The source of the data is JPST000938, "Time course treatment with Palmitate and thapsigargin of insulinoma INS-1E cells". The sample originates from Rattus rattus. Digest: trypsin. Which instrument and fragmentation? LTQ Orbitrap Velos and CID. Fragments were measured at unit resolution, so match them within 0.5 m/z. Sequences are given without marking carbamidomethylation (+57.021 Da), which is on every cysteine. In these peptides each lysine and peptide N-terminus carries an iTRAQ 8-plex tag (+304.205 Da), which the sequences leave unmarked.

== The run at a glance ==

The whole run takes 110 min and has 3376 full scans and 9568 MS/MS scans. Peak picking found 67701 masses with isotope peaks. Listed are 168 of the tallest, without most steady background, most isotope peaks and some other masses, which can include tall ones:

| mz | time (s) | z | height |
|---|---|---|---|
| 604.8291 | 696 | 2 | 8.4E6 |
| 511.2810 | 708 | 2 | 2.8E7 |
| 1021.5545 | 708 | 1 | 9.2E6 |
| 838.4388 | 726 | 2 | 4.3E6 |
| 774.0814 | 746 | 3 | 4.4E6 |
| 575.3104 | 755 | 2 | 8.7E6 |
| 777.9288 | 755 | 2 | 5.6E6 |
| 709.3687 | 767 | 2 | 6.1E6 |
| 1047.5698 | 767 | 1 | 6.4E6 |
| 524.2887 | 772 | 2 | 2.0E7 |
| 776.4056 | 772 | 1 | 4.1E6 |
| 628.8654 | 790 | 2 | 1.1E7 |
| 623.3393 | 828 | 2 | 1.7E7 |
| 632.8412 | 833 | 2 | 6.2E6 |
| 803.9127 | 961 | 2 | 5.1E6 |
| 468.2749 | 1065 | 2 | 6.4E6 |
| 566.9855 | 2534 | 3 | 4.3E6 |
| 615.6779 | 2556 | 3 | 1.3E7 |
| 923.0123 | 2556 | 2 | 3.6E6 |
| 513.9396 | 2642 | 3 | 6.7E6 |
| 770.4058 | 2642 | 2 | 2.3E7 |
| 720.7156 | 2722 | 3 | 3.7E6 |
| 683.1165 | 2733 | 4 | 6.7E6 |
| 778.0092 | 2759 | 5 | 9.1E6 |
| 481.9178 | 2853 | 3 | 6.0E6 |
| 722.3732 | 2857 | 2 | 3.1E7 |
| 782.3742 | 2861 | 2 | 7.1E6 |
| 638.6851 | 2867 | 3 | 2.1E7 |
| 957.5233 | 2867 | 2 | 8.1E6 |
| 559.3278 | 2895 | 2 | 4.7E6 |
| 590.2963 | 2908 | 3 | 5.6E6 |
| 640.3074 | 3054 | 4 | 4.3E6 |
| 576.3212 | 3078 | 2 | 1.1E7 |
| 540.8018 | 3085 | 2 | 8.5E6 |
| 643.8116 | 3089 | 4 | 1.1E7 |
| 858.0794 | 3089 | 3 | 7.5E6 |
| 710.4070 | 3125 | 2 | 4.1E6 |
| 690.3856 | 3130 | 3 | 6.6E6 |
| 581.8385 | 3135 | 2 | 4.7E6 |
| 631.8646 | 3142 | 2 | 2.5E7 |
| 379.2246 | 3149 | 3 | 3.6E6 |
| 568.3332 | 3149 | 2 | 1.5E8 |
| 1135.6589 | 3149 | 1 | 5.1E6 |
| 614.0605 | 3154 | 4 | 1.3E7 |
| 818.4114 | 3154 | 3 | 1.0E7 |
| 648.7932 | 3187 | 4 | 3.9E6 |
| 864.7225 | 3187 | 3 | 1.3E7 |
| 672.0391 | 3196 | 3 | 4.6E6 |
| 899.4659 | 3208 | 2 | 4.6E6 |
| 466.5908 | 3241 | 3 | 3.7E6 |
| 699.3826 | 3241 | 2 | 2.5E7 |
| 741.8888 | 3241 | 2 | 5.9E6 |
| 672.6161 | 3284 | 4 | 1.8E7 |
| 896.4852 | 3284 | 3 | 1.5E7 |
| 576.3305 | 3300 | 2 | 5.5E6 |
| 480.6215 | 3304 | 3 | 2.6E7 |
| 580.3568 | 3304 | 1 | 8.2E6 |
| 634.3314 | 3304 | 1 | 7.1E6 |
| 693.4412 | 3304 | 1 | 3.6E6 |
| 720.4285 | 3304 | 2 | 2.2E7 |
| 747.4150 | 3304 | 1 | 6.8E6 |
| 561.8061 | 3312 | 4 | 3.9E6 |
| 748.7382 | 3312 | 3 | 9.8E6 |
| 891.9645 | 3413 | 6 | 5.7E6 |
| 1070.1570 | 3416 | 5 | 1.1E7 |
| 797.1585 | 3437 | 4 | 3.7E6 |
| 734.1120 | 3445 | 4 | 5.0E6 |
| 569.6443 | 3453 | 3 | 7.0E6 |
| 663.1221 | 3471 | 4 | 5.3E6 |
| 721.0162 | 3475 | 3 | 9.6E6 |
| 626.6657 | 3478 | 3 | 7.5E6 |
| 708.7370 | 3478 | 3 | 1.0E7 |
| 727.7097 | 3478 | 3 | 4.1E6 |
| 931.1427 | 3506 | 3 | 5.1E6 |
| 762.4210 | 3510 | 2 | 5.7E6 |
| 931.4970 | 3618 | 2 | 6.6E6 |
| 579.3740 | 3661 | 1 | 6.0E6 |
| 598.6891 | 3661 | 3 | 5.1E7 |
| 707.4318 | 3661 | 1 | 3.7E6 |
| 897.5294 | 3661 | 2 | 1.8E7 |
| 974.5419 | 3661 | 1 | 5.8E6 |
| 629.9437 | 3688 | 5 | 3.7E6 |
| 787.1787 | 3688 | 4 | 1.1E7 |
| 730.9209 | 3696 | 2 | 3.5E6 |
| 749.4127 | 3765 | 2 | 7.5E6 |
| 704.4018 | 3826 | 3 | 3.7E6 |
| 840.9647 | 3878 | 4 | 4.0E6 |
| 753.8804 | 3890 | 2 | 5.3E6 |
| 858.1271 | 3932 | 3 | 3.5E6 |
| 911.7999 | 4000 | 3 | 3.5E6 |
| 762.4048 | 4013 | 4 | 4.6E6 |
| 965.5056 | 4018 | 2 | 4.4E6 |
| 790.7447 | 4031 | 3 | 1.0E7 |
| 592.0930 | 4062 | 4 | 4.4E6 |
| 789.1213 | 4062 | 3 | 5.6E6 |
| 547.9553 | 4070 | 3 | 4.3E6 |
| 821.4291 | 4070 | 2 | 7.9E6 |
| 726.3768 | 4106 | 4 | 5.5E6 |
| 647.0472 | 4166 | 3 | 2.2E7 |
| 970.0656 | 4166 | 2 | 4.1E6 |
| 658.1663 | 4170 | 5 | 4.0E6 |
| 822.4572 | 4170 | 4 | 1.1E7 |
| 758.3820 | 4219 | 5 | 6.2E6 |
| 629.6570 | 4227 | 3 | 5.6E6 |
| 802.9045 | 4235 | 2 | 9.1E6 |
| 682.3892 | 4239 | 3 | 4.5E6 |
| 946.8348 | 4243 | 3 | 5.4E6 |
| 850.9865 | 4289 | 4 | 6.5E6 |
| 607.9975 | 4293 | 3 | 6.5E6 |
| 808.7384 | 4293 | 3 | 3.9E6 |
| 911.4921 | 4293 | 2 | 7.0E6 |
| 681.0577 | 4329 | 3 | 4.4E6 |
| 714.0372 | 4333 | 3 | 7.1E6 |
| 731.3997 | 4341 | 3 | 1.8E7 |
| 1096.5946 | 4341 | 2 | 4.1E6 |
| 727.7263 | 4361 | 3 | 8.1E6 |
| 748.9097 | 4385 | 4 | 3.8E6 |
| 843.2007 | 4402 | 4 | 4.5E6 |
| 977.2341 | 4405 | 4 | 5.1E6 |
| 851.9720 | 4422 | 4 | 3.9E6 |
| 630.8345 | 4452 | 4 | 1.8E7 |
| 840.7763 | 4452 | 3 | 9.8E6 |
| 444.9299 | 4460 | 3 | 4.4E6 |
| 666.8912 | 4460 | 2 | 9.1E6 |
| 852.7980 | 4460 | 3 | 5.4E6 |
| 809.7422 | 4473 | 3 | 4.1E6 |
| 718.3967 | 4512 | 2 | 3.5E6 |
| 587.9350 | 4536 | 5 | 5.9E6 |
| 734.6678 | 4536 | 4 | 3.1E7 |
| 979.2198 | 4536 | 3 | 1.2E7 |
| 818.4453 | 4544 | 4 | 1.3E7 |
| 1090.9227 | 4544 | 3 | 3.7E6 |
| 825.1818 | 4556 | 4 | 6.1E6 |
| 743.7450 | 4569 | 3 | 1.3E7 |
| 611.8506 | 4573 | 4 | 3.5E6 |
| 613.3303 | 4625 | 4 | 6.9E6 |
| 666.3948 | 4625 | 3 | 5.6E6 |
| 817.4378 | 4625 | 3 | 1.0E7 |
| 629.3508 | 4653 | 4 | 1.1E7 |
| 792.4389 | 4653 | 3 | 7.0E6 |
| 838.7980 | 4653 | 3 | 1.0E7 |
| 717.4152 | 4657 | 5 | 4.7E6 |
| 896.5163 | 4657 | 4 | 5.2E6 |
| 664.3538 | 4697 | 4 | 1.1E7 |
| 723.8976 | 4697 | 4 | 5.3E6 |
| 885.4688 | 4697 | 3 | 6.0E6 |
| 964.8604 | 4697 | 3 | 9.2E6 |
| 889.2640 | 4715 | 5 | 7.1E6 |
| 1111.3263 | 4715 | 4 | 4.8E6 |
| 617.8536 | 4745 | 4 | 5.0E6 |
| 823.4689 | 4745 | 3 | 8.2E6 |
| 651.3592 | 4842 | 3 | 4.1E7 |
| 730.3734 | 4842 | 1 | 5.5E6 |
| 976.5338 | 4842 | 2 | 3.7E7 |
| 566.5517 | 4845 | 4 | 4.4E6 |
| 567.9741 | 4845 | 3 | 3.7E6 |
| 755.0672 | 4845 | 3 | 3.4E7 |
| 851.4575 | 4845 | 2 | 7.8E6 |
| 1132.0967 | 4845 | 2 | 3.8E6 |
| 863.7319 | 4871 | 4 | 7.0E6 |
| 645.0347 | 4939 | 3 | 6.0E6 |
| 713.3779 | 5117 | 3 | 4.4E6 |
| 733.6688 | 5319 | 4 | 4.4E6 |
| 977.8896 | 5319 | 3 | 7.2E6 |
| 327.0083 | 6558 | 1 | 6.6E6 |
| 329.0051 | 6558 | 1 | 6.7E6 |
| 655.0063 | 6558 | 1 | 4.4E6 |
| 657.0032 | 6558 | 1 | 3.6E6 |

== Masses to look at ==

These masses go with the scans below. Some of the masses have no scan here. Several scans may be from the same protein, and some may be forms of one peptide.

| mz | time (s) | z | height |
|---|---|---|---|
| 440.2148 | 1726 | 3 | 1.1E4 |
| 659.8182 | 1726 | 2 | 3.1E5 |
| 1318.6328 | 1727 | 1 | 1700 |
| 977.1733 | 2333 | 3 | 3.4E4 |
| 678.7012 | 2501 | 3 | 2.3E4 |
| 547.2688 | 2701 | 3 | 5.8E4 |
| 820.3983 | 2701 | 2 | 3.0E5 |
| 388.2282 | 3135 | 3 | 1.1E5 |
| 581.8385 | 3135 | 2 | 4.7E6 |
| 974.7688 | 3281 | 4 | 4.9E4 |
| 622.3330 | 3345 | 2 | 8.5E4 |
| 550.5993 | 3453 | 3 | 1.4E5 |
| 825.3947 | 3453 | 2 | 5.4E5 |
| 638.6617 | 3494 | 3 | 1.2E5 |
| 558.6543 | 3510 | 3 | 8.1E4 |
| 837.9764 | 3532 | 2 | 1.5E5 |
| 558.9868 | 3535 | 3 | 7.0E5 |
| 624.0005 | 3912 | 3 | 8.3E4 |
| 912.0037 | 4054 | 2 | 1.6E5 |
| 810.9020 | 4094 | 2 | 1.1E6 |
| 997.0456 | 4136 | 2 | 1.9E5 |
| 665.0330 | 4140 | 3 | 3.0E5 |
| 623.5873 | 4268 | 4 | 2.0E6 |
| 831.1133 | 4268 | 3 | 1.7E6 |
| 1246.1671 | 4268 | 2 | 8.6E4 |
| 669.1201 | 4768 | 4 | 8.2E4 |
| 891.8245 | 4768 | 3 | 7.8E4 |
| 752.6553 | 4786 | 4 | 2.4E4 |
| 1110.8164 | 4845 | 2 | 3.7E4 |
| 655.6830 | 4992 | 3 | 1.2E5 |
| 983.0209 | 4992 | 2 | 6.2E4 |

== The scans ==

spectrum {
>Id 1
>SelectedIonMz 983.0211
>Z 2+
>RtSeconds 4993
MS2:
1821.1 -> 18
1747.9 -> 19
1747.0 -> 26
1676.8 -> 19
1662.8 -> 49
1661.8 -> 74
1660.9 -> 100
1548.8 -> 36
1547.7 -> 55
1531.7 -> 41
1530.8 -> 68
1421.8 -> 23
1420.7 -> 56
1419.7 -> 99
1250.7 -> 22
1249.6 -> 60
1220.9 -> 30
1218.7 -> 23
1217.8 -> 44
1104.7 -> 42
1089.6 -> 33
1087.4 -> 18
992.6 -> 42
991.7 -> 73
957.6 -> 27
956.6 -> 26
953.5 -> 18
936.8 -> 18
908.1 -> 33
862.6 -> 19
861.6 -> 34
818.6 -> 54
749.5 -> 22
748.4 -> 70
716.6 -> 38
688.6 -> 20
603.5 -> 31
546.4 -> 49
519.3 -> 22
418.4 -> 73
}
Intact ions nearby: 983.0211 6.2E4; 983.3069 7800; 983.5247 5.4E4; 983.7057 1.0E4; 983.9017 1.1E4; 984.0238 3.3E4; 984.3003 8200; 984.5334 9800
Assigned peaks: 519.3 (y4); 748.4 (y6); 861.6 (y7); 1089.6 (y9); 1249.6 (y10); 1419.7 (y12); 1547.7 (y13); 418.4 (b1); 546.4 (b2); 603.5 (b3); 716.6 (b4); 991.7 (b6); 1104.7 (b7); 1217.8 (b8); 1676.8 (b12); 956.6 (y8-H2O); 957.6 (y8-NH3); 688.6 (a4); 1530.8 (y13-NH3 or b11-NH3); 749.5 (y6 M+1); 862.6 (y7 M+1); 992.6 (b6 M+1); 1218.7 (b8 M+1); 1250.7 (y10 M+1); 1420.7 (y12 M+1); 1548.8 (y13 M+1)
Candidate sequences:
1) LQGLCDLLTQTENR | 99%
From: Dystonin (Dst, A0A8I5ZQD4, Rattus norvegicus)

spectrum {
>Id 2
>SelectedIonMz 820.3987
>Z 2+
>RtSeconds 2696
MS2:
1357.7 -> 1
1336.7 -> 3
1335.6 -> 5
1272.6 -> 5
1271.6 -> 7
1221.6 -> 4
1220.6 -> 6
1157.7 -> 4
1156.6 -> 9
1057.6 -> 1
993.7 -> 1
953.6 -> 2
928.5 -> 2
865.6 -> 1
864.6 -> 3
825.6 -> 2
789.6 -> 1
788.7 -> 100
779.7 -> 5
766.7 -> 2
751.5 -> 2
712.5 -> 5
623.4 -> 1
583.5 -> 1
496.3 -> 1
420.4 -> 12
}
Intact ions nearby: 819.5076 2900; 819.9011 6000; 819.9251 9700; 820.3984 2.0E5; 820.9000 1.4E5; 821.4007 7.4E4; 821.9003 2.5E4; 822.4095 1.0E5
Assigned peaks: 928.5 (y7); 1220.6 (y9); 420.4 (b1); 712.5 (b3); 825.6 (b4); 953.6 (b5); 1221.6 (y9 M+1)
Candidate sequences:
1) DYELQTM[Oxidation]TYR | 90%
From: Dystonin (Dst, A0A8I5ZQD4, Rattus norvegicus)

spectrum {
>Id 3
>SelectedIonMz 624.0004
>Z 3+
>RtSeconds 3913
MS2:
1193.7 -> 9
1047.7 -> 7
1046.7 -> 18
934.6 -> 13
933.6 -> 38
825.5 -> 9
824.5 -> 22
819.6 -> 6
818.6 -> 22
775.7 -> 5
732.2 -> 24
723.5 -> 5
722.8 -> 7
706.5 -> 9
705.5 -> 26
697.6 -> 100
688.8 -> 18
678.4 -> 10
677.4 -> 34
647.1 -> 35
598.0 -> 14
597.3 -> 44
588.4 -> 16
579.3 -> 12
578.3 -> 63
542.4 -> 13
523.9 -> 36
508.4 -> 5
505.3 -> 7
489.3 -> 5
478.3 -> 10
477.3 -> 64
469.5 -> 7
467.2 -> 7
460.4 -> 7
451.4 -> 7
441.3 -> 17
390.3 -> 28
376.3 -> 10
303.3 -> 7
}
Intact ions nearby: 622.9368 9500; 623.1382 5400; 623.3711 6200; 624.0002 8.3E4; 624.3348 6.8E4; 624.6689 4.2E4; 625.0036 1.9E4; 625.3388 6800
Assigned peaks: 303.3 (y2); 390.3 (y3); 477.3 (y4); 578.3 (y5); 677.4 (y6); 824.5 (y7); 469.5 (y8++); 376.3 (b1); 505.3 (b2); 705.5 (b4); 818.6 (b5); 933.6 (b6); 1046.7 (b7); 523.9 (b7++); 1193.7 (b8); 597.3 (b8++); 647.1 (b9++); 697.6 (b10++); 732.2 (b11-H2O++); 775.7 (b12-H2O++); 588.4 (b8-H2O++ or b3-H2O); 478.3 (y4 M+1); 579.3 (y5 M+1); 678.4 (y6 M+1); 706.5 (b4 M+1); 819.6 (b5 M+1); 825.5 (y7 M+1); 934.6 (b6 M+1); 1047.7 (b7 M+1)
Candidate sequences:
1) AETVLDLM[Oxidation]VTSSQR | 99%
From: RCG45481, isoform CRA_a (Asb6, A6JU06, Rattus norvegicus)

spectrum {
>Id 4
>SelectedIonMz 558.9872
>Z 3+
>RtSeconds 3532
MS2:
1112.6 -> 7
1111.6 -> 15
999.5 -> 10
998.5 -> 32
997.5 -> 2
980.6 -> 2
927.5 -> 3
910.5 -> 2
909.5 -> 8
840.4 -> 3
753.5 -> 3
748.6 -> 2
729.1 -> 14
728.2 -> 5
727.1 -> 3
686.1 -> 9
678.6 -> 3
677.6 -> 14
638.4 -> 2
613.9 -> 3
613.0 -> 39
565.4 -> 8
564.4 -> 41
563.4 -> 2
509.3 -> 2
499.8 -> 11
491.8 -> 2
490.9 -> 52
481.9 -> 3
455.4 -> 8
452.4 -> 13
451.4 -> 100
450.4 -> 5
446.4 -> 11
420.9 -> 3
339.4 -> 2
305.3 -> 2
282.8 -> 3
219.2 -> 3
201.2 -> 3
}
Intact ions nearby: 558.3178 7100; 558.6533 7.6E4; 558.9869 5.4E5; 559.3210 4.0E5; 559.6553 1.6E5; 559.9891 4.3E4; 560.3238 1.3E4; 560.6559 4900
Assigned peaks: 451.4 (y1); 564.4 (y2); 282.8 (y2++); 677.6 (y3); 339.4 (y3++); 748.6 (y4); 509.3 (b2); 638.4 (b3); 753.5 (b4); 840.4 (b5); 420.9 (b5++); 927.5 (b6); 998.5 (b7); 499.8 (b7++); 1111.6 (b8); 613.0 (b9++); 909.5 (b6-H2O); 455.4 (b6-H2O++); 980.6 (b7-H2O); 490.9 (b7-H2O++); 452.4 (y1 M+1); 565.4 (y2 M+1); 678.6 (y3 M+1); 910.5 (b6-H2O M+1); 999.5 (b7 M+1); 1112.6 (b8 M+1)
Candidate sequences:
1) GFEDSSALLK | 99%
From: Deoxyhypusine hydroxylase (Dohh, Q5PPJ4, Rattus norvegicus)

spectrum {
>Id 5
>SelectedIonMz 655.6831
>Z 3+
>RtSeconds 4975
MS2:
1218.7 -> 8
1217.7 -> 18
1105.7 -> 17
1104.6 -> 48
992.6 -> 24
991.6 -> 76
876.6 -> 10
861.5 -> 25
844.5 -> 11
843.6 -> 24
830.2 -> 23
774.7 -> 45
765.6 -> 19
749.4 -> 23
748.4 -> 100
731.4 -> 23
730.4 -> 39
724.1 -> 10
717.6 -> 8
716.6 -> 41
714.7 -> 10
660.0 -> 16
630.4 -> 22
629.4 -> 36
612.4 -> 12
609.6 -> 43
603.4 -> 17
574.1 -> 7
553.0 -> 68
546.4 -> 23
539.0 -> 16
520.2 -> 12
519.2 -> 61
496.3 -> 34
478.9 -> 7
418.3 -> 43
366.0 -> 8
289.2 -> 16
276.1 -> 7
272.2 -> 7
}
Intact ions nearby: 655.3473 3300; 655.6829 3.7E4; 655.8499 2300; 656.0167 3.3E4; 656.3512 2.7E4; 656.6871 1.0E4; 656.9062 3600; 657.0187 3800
The same neutral mass as scan 1, at another charge and at about the same time. The peaks in common include scan 1's b3, b4, b6, b7, b8, y4, y6 and y7.
Assigned peaks: 289.2 (y2); 519.2 (y4); 748.4 (y6); 861.5 (y7); 546.4 (b2); 603.4 (b3); 716.6 (b4); 876.6 (b5); 991.6 (b6); 496.3 (b6++); 1104.6 (b7); 553.0 (b7++); 1217.7 (b8); 609.6 (b8++); 660.0 (b9++); 724.1 (b10++); 272.2 (y2-NH3); 629.4 (y5-H2O); 730.4 (y6-H2O); 478.9 (y8-H2O++); 830.2 (b12-H2O++); 418.3 (b1 or y3); 765.6 (b11-H2O++ or y13-H2O++); 774.7 (b11++ or y13++); 520.2 (y4 M+1); 717.6 (b4 M+1); 749.4 (y6 M+1); 992.6 (b6 M+1); 1105.7 (b7 M+1); 1218.7 (b8 M+1)
Candidate sequences:
1) LQGLCDLLTQTENR | 99%
From: Dystonin (Dst, A0A8I5ZQD4, Rattus norvegicus)

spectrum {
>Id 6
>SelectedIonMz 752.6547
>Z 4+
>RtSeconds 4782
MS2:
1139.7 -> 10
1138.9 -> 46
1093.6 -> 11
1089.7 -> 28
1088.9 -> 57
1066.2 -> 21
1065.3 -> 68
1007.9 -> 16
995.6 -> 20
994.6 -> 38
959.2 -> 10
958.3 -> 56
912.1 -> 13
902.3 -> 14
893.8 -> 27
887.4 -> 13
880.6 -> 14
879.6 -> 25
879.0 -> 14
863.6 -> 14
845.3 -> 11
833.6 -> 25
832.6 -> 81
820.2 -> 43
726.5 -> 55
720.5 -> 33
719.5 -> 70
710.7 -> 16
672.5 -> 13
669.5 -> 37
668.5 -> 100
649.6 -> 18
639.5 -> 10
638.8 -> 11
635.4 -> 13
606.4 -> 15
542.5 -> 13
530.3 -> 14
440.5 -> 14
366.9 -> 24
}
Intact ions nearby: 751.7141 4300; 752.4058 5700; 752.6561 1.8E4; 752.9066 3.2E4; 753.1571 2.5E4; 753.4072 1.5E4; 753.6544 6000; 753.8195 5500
Assigned peaks: 635.4 (y5); 366.9 (y6++); 879.6 (y7); 440.5 (y7++); 994.6 (y8); 1093.6 (y9); 1088.9 (y15++); 726.5 (y15+++); 863.6 (y19+++); 606.4 (b3); 719.5 (b4); 832.6 (b5); 820.2 (b9++); 893.8 (b10++); 958.3 (b11++); 1007.9 (b12++); 1065.3 (b13++); 1138.9 (b14++); 720.5 (b4 M+1); 833.6 (b5 M+1); 880.6 (y7 M+1); 995.6 (y8 M+1)
Candidate sequences:
1) DEGLLPNKYFEVDFPM[Oxidation]IVTR | 99%
From: Leucine carboxyl methyltransferase 1 (Lcmt1, Q6P4Z6, Rattus norvegicus)

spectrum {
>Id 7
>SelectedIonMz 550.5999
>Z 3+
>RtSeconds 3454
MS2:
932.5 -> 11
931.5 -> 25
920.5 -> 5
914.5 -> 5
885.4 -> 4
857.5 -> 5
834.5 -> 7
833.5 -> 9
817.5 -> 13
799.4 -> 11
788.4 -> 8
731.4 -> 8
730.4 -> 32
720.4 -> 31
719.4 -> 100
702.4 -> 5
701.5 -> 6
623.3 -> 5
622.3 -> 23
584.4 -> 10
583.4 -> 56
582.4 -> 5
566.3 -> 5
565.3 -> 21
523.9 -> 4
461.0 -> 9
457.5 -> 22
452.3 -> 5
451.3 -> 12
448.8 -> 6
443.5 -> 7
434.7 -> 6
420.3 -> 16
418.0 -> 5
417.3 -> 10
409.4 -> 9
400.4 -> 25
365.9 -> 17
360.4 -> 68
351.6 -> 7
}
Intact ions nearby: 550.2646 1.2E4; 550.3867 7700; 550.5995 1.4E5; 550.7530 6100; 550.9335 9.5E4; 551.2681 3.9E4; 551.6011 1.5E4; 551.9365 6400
Assigned peaks: 451.3 (y3); 565.3 (y4); 622.3 (y5); 719.4 (y6); 360.4 (y6++); 833.5 (y7); 417.3 (y7++); 920.5 (y8); 461.0 (y8++); 420.3 (b1); 583.4 (b2); 730.4 (b3); 365.9 (b3++); 817.5 (b4); 409.4 (b4++); 931.5 (b5); 799.4 (b4-H2O); 914.5 (b5-NH3); 457.5 (b5-H2O++); 452.3 (y3 M+1); 566.3 (y4 M+1); 584.4 (b2 M+1); 623.3 (y5 M+1); 720.4 (y6 M+1); 731.4 (b3 M+1); 932.5 (b5 M+1)
Candidate sequences:
1) DYFSNPGNFER | 99%
From: RAB11-binding protein RELCH (Relch, A0A8I5ZRA1, Rattus norvegicus)

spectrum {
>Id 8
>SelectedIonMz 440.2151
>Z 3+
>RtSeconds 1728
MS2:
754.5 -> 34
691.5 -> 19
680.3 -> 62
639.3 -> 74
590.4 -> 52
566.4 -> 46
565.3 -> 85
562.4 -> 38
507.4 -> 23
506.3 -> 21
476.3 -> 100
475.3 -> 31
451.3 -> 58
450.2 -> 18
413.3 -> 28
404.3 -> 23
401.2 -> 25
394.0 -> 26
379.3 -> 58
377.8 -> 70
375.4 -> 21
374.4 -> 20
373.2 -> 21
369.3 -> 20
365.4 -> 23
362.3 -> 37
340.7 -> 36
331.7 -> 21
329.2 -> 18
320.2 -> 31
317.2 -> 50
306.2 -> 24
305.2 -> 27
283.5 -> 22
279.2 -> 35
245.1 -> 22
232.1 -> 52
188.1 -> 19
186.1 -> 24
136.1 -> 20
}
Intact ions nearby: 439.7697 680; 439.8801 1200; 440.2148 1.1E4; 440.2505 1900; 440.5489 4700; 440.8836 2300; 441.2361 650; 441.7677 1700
Assigned peaks: 232.1 (y2); 379.3 (y3); 565.3 (y5); 283.5 (y5++); 680.3 (y6); 340.7 (y6++); 362.3 (b1); 476.3 (b2); 639.3 (b3); 754.5 (b4); 377.8 (b4++); 331.7 (y6-H2O++); 413.3 (y7-H2O++); 136.1 (Imm-Y)
Candidate sequences:
1) GNYDEGFGR | 99%
From: LIM domain-containing protein 2 (Limd2, Q4KM31, Rattus norvegicus)

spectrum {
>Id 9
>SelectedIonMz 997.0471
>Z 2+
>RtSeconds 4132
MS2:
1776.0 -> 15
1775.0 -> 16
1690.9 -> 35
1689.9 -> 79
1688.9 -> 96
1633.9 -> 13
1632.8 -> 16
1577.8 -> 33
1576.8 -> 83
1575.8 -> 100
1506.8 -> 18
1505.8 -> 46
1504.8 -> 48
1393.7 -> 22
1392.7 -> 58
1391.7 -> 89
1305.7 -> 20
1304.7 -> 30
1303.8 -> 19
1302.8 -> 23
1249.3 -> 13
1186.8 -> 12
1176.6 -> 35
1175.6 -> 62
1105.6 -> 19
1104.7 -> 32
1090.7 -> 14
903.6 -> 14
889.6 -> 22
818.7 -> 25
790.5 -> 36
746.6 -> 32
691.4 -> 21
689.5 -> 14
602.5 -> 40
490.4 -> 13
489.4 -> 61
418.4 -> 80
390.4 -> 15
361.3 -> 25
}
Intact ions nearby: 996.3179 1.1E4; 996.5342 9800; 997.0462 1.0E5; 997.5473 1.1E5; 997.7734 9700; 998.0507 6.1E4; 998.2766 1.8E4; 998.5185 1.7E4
Assigned peaks: 361.3 (y3); 691.4 (y6); 790.5 (y7); 903.6 (y8); 1104.7 (y10); 1175.6 (y11); 1304.7 (y12); 1391.7 (y13); 1504.8 (y14); 1575.8 (y15); 418.4 (b1); 489.4 (b2); 602.5 (b3); 689.5 (b4); 818.7 (b5); 889.6 (b6); 1090.7 (b8); 1302.8 (b10); 1632.8 (b13); 1186.8 (b9-NH3); 390.4 (a1); 490.4 (b2 M+1); 1105.6 (y10 M+1); 1176.6 (y11 M+1); 1303.8 (b10 M+1); 1305.7 (y12 M+1); 1392.7 (y13 M+1); 1505.8 (y14 M+1); 1576.8 (y15 M+1); 1633.9 (b13 M+1)
Candidate sequences:
1) LALSEANSLVQSDVSR | 99%
From: Uncharacterized protein RGD1309188_predicted (Timm29, A6JNT6, Rattus norvegicus)

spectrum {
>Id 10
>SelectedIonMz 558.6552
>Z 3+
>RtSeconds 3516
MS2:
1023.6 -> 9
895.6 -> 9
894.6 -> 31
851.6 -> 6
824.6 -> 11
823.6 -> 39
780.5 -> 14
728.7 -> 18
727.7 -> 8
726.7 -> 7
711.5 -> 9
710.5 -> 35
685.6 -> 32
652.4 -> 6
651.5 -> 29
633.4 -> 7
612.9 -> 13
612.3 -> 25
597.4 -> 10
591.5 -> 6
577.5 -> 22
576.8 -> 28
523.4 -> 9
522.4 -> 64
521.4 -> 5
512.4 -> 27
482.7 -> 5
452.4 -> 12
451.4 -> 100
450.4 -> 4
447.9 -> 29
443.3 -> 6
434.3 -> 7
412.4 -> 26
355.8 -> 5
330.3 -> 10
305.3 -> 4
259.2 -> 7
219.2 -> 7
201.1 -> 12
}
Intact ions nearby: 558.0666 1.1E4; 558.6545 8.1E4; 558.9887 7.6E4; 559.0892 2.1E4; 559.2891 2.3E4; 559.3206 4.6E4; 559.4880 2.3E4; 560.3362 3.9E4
Assigned peaks: 451.4 (y1); 522.4 (y2); 651.5 (y3); 780.5 (y4); 851.6 (y5); 434.3 (b1); 597.4 (b2); 710.5 (b3); 355.8 (b3++); 823.6 (b4); 412.4 (b4++); 894.6 (b5); 447.9 (b5++); 1023.6 (b6); 512.4 (b6++); 576.8 (b7++); 633.4 (y3-H2O); 452.4 (y1 M+1); 523.4 (y2 M+1); 652.4 (y3 M+1); 711.5 (b3 M+1); 824.6 (b4 M+1); 895.6 (b5 M+1)
Candidate sequences:
1) EYILAEEAK | 99%
From: procollagen-proline 4-dioxygenase (P4ha2, A0A8I6ASK1, Rattus norvegicus)

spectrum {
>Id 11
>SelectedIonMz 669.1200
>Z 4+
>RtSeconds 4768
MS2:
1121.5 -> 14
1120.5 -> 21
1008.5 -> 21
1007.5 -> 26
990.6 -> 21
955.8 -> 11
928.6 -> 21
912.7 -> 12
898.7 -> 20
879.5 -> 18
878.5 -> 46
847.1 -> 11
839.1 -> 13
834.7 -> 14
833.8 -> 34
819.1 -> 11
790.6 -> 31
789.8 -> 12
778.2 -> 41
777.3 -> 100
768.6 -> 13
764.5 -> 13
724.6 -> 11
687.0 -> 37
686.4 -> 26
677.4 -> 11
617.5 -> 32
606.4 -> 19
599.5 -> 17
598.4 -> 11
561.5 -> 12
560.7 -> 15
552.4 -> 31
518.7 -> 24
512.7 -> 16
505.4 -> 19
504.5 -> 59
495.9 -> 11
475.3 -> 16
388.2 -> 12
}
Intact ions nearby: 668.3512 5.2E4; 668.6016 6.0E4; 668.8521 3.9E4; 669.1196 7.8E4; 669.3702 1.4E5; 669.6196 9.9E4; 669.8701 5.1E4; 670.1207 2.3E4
Assigned peaks: 504.5 (y4); 617.5 (y5); 764.5 (y6); 878.5 (y7); 1007.5 (y8); 560.7 (y9++); 606.4 (b3); 677.4 (b4); 898.7 (b11++); 955.8 (b12++); 475.3 (b2-H2O); 777.3 (y10++ or b9++); 833.8 (y11++ or b10++); 505.4 (y4 M+1); 879.5 (y7 M+1)
Candidate sequences:
1) TSLADDTLKLENM[Oxidation]LSELR | 99%
From: Dystonin (Dst, A0A8I5ZQD4, Rattus norvegicus)

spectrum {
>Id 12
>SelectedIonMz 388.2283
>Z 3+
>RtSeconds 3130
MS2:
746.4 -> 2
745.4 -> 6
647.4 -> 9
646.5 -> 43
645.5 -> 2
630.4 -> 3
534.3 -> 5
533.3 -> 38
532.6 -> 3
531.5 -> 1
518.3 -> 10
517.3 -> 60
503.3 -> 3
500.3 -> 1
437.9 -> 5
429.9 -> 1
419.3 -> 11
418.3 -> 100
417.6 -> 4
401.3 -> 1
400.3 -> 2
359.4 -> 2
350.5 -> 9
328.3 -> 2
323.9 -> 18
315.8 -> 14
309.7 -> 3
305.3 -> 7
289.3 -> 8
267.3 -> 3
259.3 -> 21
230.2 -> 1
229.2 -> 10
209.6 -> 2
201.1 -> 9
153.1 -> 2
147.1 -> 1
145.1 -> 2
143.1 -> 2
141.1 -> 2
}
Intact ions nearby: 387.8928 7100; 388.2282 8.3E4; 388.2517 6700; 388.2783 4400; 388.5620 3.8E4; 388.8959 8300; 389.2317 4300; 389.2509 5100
Assigned peaks: 289.3 (y2); 418.3 (y3); 209.6 (y3++); 517.3 (y4); 259.3 (y4++); 630.4 (y5); 315.8 (y5++); 533.3 (b2); 646.5 (b3); 323.9 (b3++); 745.4 (b4); 437.9 (b5++); 419.3 (y3 M+1); 518.3 (y4 M+1); 534.3 (b2 M+1); 647.4 (b3 M+1); 746.4 (b4 M+1)
Candidate sequences:
1) VELVENR | 50%
2) IDIVENR | 30%
More than one sequence is compatible with the scan.

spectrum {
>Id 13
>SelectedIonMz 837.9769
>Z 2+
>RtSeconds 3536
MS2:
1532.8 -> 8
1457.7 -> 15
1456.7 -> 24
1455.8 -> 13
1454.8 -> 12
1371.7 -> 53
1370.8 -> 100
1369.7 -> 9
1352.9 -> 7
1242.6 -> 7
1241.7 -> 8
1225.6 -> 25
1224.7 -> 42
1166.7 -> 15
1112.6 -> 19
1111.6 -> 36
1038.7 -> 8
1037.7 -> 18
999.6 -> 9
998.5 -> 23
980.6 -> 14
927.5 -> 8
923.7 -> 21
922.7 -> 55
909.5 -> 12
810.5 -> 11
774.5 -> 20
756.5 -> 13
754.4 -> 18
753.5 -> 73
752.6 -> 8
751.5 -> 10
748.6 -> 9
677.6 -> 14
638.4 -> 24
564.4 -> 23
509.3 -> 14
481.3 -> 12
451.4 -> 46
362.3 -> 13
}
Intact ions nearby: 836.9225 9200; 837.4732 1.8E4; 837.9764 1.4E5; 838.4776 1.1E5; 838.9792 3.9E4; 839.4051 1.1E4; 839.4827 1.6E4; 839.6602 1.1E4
The same neutral mass as scan 4, in a different charge state and at about the same time. The peaks in common include that scan's b4, b6, b7, b8, y1, y2, y3 and y4.
Assigned peaks: 451.4 (y1); 564.4 (y2); 677.6 (y3); 748.6 (y4); 922.7 (y6); 1037.7 (y7); 1166.7 (y8); 362.3 (b1); 509.3 (b2); 638.4 (b3); 753.5 (b4); 927.5 (b6); 998.5 (b7); 1111.6 (b8); 1224.7 (b9); 909.5 (b6-H2O); 980.6 (b7-H2O); 481.3 (a2); 754.4 (b4 M+1); 923.7 (y6 M+1); 999.6 (b7 M+1); 1038.7 (y7 M+1); 1112.6 (b8 M+1); 1225.6 (b9 M+1)
Candidate sequences:
1) GFEDSSALLK | 99%
From: Deoxyhypusine hydroxylase (Dohh, Q5PPJ4, Rattus norvegicus)

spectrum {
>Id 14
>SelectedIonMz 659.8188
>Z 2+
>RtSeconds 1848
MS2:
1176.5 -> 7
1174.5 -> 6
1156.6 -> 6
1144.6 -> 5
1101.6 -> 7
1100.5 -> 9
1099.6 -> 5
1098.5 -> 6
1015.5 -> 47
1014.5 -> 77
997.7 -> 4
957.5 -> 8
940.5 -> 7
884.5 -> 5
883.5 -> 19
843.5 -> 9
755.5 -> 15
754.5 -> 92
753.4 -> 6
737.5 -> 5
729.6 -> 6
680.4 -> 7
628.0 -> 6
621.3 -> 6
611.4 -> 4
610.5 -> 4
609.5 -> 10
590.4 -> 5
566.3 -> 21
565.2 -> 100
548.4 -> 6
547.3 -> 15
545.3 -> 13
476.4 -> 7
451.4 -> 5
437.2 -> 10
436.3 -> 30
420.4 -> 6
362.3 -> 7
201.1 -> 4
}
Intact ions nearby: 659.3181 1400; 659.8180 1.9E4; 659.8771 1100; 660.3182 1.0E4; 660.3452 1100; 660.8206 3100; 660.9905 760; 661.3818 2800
Same neutral mass as scan 8, at another charge, but 2 min later. Shared peaks include that scan's b2, b4, y5 and y6.
Assigned peaks: 436.3 (y4); 565.2 (y5); 680.4 (y6); 843.5 (y7); 957.5 (y8); 476.4 (b2); 754.5 (b4); 883.5 (b5); 940.5 (b6); 1144.6 (b8); 547.3 (y5-H2O); 621.3 (b3-H2O); 737.5 (b4-NH3); 437.2 (y4 M+1); 566.3 (y5 M+1); 755.5 (b4 M+1); 884.5 (b5 M+1)
Candidate sequences:
1) GNYDEGFGR | 99%
From: LIM domain-containing protein 2 (Limd2, Q4KM31, Rattus norvegicus)

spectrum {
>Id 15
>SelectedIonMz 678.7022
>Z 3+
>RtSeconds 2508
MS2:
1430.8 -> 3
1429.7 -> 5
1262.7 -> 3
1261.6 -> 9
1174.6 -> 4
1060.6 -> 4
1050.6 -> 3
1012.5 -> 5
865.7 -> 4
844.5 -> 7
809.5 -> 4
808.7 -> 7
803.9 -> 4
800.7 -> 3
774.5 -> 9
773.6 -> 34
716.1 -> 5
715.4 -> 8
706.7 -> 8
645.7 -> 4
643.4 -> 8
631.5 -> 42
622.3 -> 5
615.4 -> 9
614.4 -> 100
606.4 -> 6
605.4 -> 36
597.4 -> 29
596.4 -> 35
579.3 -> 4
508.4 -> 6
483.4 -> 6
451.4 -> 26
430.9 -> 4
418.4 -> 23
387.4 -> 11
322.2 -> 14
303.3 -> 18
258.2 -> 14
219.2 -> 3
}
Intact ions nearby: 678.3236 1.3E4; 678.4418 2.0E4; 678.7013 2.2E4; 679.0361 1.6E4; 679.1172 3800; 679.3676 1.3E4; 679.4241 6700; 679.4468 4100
Assigned peaks: 451.4 (y1); 508.4 (y2); 605.4 (y3); 303.3 (y3++); 773.6 (y5); 387.4 (y5++); 430.9 (y6++); 418.4 (b1); 258.2 (b2++); 844.5 (b5); 1060.6 (b7); 1174.6 (b8); 1261.6 (b9); 631.5 (b9++); 1429.7 (b11); 622.3 (b9-H2O++); 606.4 (y3 M+1); 774.5 (y5 M+1); 1262.7 (b9 M+1)
Candidate sequences:
1) LPAEESENSPAPGK | 99%
From: Synphilin-1 (Sncaip, A6IX21, Rattus norvegicus)

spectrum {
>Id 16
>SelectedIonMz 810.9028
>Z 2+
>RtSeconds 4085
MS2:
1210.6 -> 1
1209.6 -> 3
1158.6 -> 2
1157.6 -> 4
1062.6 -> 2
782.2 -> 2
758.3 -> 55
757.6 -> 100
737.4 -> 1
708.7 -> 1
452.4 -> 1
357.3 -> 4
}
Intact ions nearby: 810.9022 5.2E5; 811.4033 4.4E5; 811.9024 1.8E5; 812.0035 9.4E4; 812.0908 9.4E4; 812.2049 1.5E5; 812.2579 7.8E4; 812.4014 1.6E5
Assigned peaks: nothing assigned
Candidate sequences: not identified

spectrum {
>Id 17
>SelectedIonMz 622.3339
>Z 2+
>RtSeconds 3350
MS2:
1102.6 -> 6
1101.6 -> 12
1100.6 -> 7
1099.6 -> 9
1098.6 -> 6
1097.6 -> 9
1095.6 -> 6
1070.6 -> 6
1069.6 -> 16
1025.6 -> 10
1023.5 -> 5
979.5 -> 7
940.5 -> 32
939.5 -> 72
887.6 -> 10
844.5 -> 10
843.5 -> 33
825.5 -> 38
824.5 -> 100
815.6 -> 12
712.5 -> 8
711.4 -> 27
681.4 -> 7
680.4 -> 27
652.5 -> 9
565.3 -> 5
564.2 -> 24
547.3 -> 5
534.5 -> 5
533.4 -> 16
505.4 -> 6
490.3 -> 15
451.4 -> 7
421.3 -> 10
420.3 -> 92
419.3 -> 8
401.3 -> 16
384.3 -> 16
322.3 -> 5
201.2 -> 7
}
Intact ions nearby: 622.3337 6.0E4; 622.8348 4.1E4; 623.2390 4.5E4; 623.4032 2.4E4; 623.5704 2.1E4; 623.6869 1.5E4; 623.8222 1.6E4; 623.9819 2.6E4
Assigned peaks: 401.3 (y3); 564.2 (y4); 711.4 (y5); 824.5 (y6); 420.3 (b1); 533.4 (b2); 680.4 (b3); 843.5 (b4); 1069.6 (b6); 384.3 (y3-NH3); 547.3 (y4-NH3); 505.4 (a2); 652.5 (a3); 421.3 (b1 M+1); 534.5 (b2 M+1); 565.3 (y4 M+1); 681.4 (b3 M+1); 712.5 (y5 M+1); 825.5 (y6 M+1); 844.5 (b4 M+1); 1070.6 (b6 M+1)
Candidate sequences:
1) DLFYPER | 99%
From: U3 small nucleolar RNA-associated protein 25 homolog (Utp25, Q5M9G7, Rattus norvegicus)

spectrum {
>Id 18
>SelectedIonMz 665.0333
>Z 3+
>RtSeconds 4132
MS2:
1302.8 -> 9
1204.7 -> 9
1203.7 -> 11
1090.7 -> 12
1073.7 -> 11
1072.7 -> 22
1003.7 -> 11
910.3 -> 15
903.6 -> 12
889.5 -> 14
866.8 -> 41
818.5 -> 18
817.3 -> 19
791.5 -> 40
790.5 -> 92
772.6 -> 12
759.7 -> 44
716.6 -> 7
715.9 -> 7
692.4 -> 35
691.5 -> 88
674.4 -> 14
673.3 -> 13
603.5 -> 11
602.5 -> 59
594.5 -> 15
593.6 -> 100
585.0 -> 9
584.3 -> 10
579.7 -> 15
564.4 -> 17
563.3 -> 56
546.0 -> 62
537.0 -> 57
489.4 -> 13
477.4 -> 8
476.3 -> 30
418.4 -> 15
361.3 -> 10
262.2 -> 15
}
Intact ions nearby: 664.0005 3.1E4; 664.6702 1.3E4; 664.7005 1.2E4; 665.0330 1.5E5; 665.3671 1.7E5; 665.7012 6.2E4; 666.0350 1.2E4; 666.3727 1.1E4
Same neutral mass as scan 9, at another charge and at about the same time. Shared peaks include scan 9's b5, b6, b8, b10, y3, y6, y7 and y8.
Assigned peaks: 262.2 (y2); 361.3 (y3); 476.3 (y4); 563.3 (y5); 691.5 (y6); 790.5 (y7); 903.6 (y8); 418.4 (b1); 489.4 (b2); 818.5 (b5); 889.5 (b6); 1003.7 (b7); 1090.7 (b8); 546.0 (b8++); 1203.7 (b9); 1302.8 (b10); 715.9 (b11++); 759.7 (b12++); 817.3 (b13++); 866.8 (b14++); 910.3 (b15++); 673.3 (y6-H2O); 674.4 (y6-NH3); 772.6 (y7-H2O); 1072.7 (b8-H2O); 537.0 (b8-H2O++); 593.6 (b9-H2O++); 602.5 (b3 or b9++); 477.4 (y4 M+1); 564.4 (y5 M+1); 692.4 (y6 M+1); 791.5 (y7 M+1); 1073.7 (b8-H2O M+1); 1204.7 (b9 M+1)
Candidate sequences:
1) LALSEANSLVQSDVSR | 99%
From: Uncharacterized protein RGD1309188_predicted (Timm29, A6JNT6, Rattus norvegicus)

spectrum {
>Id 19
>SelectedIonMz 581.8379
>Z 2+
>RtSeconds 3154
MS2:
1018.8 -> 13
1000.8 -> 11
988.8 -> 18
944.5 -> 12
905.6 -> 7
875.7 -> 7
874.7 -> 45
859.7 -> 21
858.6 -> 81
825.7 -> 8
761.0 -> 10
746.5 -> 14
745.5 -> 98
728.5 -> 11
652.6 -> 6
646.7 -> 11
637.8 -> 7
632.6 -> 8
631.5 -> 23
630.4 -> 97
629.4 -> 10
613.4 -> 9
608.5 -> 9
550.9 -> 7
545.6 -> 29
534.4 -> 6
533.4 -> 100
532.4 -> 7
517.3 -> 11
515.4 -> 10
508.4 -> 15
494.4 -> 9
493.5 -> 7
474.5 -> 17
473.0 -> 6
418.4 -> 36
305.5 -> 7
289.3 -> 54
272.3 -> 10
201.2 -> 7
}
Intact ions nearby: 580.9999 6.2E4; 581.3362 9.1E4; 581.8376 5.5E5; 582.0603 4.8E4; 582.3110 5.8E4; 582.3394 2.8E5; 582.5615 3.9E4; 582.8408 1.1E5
Assigned peaks: 289.3 (y2); 517.3 (y4); 630.4 (y5); 745.5 (y6); 533.4 (b2); 646.7 (b3); 874.7 (b5); 988.8 (b6); 272.3 (y2-NH3); 613.4 (y5-NH3); 728.5 (y6-NH3); 515.4 (b2-H2O); 418.4 (b1 or y3); 534.4 (b2 M+1); 631.5 (y5 M+1); 746.5 (y6 M+1); 875.7 (b5 M+1)
Candidate sequences:
1) IDIVENR | 55%
2) VELVENR | 30%
More than one sequence is compatible with the scan.
From: Argininosuccinate synthase (Ass1, P09034, Rattus norvegicus), if the peptide is right

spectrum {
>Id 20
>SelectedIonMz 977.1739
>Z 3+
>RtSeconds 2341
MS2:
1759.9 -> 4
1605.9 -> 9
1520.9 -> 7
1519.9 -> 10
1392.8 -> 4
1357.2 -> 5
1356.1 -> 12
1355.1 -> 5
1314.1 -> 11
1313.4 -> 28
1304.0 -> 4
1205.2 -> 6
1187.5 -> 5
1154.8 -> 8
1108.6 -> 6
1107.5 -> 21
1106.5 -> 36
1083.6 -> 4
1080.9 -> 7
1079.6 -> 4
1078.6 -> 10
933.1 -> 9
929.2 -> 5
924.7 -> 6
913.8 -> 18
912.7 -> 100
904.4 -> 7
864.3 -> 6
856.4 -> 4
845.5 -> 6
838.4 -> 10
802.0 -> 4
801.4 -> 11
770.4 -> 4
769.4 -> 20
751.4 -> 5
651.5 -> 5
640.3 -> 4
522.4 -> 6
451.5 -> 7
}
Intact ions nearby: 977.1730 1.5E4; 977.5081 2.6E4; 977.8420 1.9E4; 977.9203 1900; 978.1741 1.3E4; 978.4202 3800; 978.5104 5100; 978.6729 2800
Assigned peaks: nothing assigned
Candidate sequences: unassigned

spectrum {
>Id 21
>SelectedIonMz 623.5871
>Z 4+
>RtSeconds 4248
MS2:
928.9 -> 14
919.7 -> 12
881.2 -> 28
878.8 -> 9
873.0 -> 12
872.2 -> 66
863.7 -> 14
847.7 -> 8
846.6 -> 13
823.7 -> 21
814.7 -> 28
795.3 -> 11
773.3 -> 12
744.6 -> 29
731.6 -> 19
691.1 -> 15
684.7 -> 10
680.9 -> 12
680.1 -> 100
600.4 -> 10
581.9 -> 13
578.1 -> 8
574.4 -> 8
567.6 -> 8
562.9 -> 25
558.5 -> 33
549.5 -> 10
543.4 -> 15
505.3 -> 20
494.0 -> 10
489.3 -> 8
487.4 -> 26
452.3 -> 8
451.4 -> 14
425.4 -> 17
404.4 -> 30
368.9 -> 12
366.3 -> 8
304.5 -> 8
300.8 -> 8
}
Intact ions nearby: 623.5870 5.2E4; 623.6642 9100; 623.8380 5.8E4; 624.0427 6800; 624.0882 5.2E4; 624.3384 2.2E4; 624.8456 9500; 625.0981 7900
Assigned peaks: 304.5 (y2++); 368.9 (y3++); 425.4 (y4++); 562.9 (y6++); 680.1 (y8++); 744.6 (y9++); 795.3 (y10++); 823.7 (y11++); 549.5 (y11+++); 881.2 (y12++); 404.4 (b1); 505.3 (b2); 731.6 (b4); 846.6 (b5); 567.6 (b8++); 684.7 (b10++); 878.8 (b13++); 872.2 (y12-H2O++); 487.4 (b2-H2O); 600.4 (b3-H2O); 558.5 (b8-H2O++); 847.7 (b5 M+1)
Candidate sequences:
1) VTLLDGTEFSCDLEKR | 99%
From: Erythrocyte membrane protein band 4.1-like 2 (Epb41l2, A0A0G2K162, Rattus norvegicus)

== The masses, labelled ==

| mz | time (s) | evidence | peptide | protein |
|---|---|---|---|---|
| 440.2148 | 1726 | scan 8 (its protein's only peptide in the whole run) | GNYDEGFGR | Limd2 (rests on one peptide) |
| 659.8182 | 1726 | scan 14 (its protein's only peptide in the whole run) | GNYDEGFGR | Limd2 (rests on one peptide) |
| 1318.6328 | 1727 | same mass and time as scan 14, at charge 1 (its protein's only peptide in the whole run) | GNYDEGFGR | Limd2 (rests on one peptide) |
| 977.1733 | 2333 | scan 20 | no label | - |
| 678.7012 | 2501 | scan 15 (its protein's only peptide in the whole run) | LPAEESENSPAPGK | Sncaip (rests on one peptide) |
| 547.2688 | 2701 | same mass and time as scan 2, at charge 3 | DYELQTM[Oxidation]TYR | Dst |
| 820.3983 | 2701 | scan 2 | DYELQTM[Oxidation]TYR | Dst |
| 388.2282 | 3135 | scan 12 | VELVENR (only a guess) | - |
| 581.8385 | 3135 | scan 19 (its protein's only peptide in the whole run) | IDIVENR (uncertain) | Ass1, if the peptide is right (rests on one peptide) |
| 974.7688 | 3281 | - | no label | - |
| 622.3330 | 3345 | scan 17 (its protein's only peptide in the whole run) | DLFYPER | Utp25 (rests on one peptide) |
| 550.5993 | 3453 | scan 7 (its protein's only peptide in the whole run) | DYFSNPGNFER | Relch (rests on one peptide) |
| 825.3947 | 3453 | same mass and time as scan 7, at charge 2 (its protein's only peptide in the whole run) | DYFSNPGNFER | Relch (rests on one peptide) |
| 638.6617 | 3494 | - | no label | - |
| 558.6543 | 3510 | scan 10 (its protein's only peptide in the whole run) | EYILAEEAK | P4ha2 (rests on one peptide) |
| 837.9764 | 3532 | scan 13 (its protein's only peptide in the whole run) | GFEDSSALLK | Dohh (rests on one peptide) |
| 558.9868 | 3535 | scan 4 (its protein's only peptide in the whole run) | GFEDSSALLK | Dohh (rests on one peptide) |
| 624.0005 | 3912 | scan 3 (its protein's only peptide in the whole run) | AETVLDLM[Oxidation]VTSSQR | Asb6 (rests on one peptide) |
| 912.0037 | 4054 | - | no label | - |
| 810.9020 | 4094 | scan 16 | no label | - |
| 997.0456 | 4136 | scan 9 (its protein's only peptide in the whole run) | LALSEANSLVQSDVSR | Timm29 (rests on one peptide) |
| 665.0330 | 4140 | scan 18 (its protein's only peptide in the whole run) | LALSEANSLVQSDVSR | Timm29 (rests on one peptide) |
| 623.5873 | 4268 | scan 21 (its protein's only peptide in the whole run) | VTLLDGTEFSCDLEKR | Epb41l2 (rests on one peptide) |
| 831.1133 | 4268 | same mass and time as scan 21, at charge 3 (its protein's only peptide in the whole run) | VTLLDGTEFSCDLEKR | Epb41l2 (rests on one peptide) |
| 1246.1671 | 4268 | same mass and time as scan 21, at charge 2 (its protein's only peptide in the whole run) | VTLLDGTEFSCDLEKR | Epb41l2 (rests on one peptide) |
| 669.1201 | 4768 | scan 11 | TSLADDTLKLENM[Oxidation]LSELR | Dst |
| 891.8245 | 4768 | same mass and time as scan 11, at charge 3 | TSLADDTLKLENM[Oxidation]LSELR | Dst |
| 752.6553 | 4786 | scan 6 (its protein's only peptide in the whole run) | DEGLLPNKYFEVDFPM[Oxidation]IVTR | Lcmt1 (rests on one peptide) |
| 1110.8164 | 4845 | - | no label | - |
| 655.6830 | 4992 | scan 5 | LQGLCDLLTQTENR | Dst |
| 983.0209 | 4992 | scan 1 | LQGLCDLLTQTENR | Dst |

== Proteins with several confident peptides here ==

- Scans 1, 2, 5 and 11: 3 peptides of Dystonin (Dst, A0A8I5ZQD4, Rattus norvegicus). These scans cover residues 1541-1550, 3737-3750 and 6868-6885 of its 7701 residues.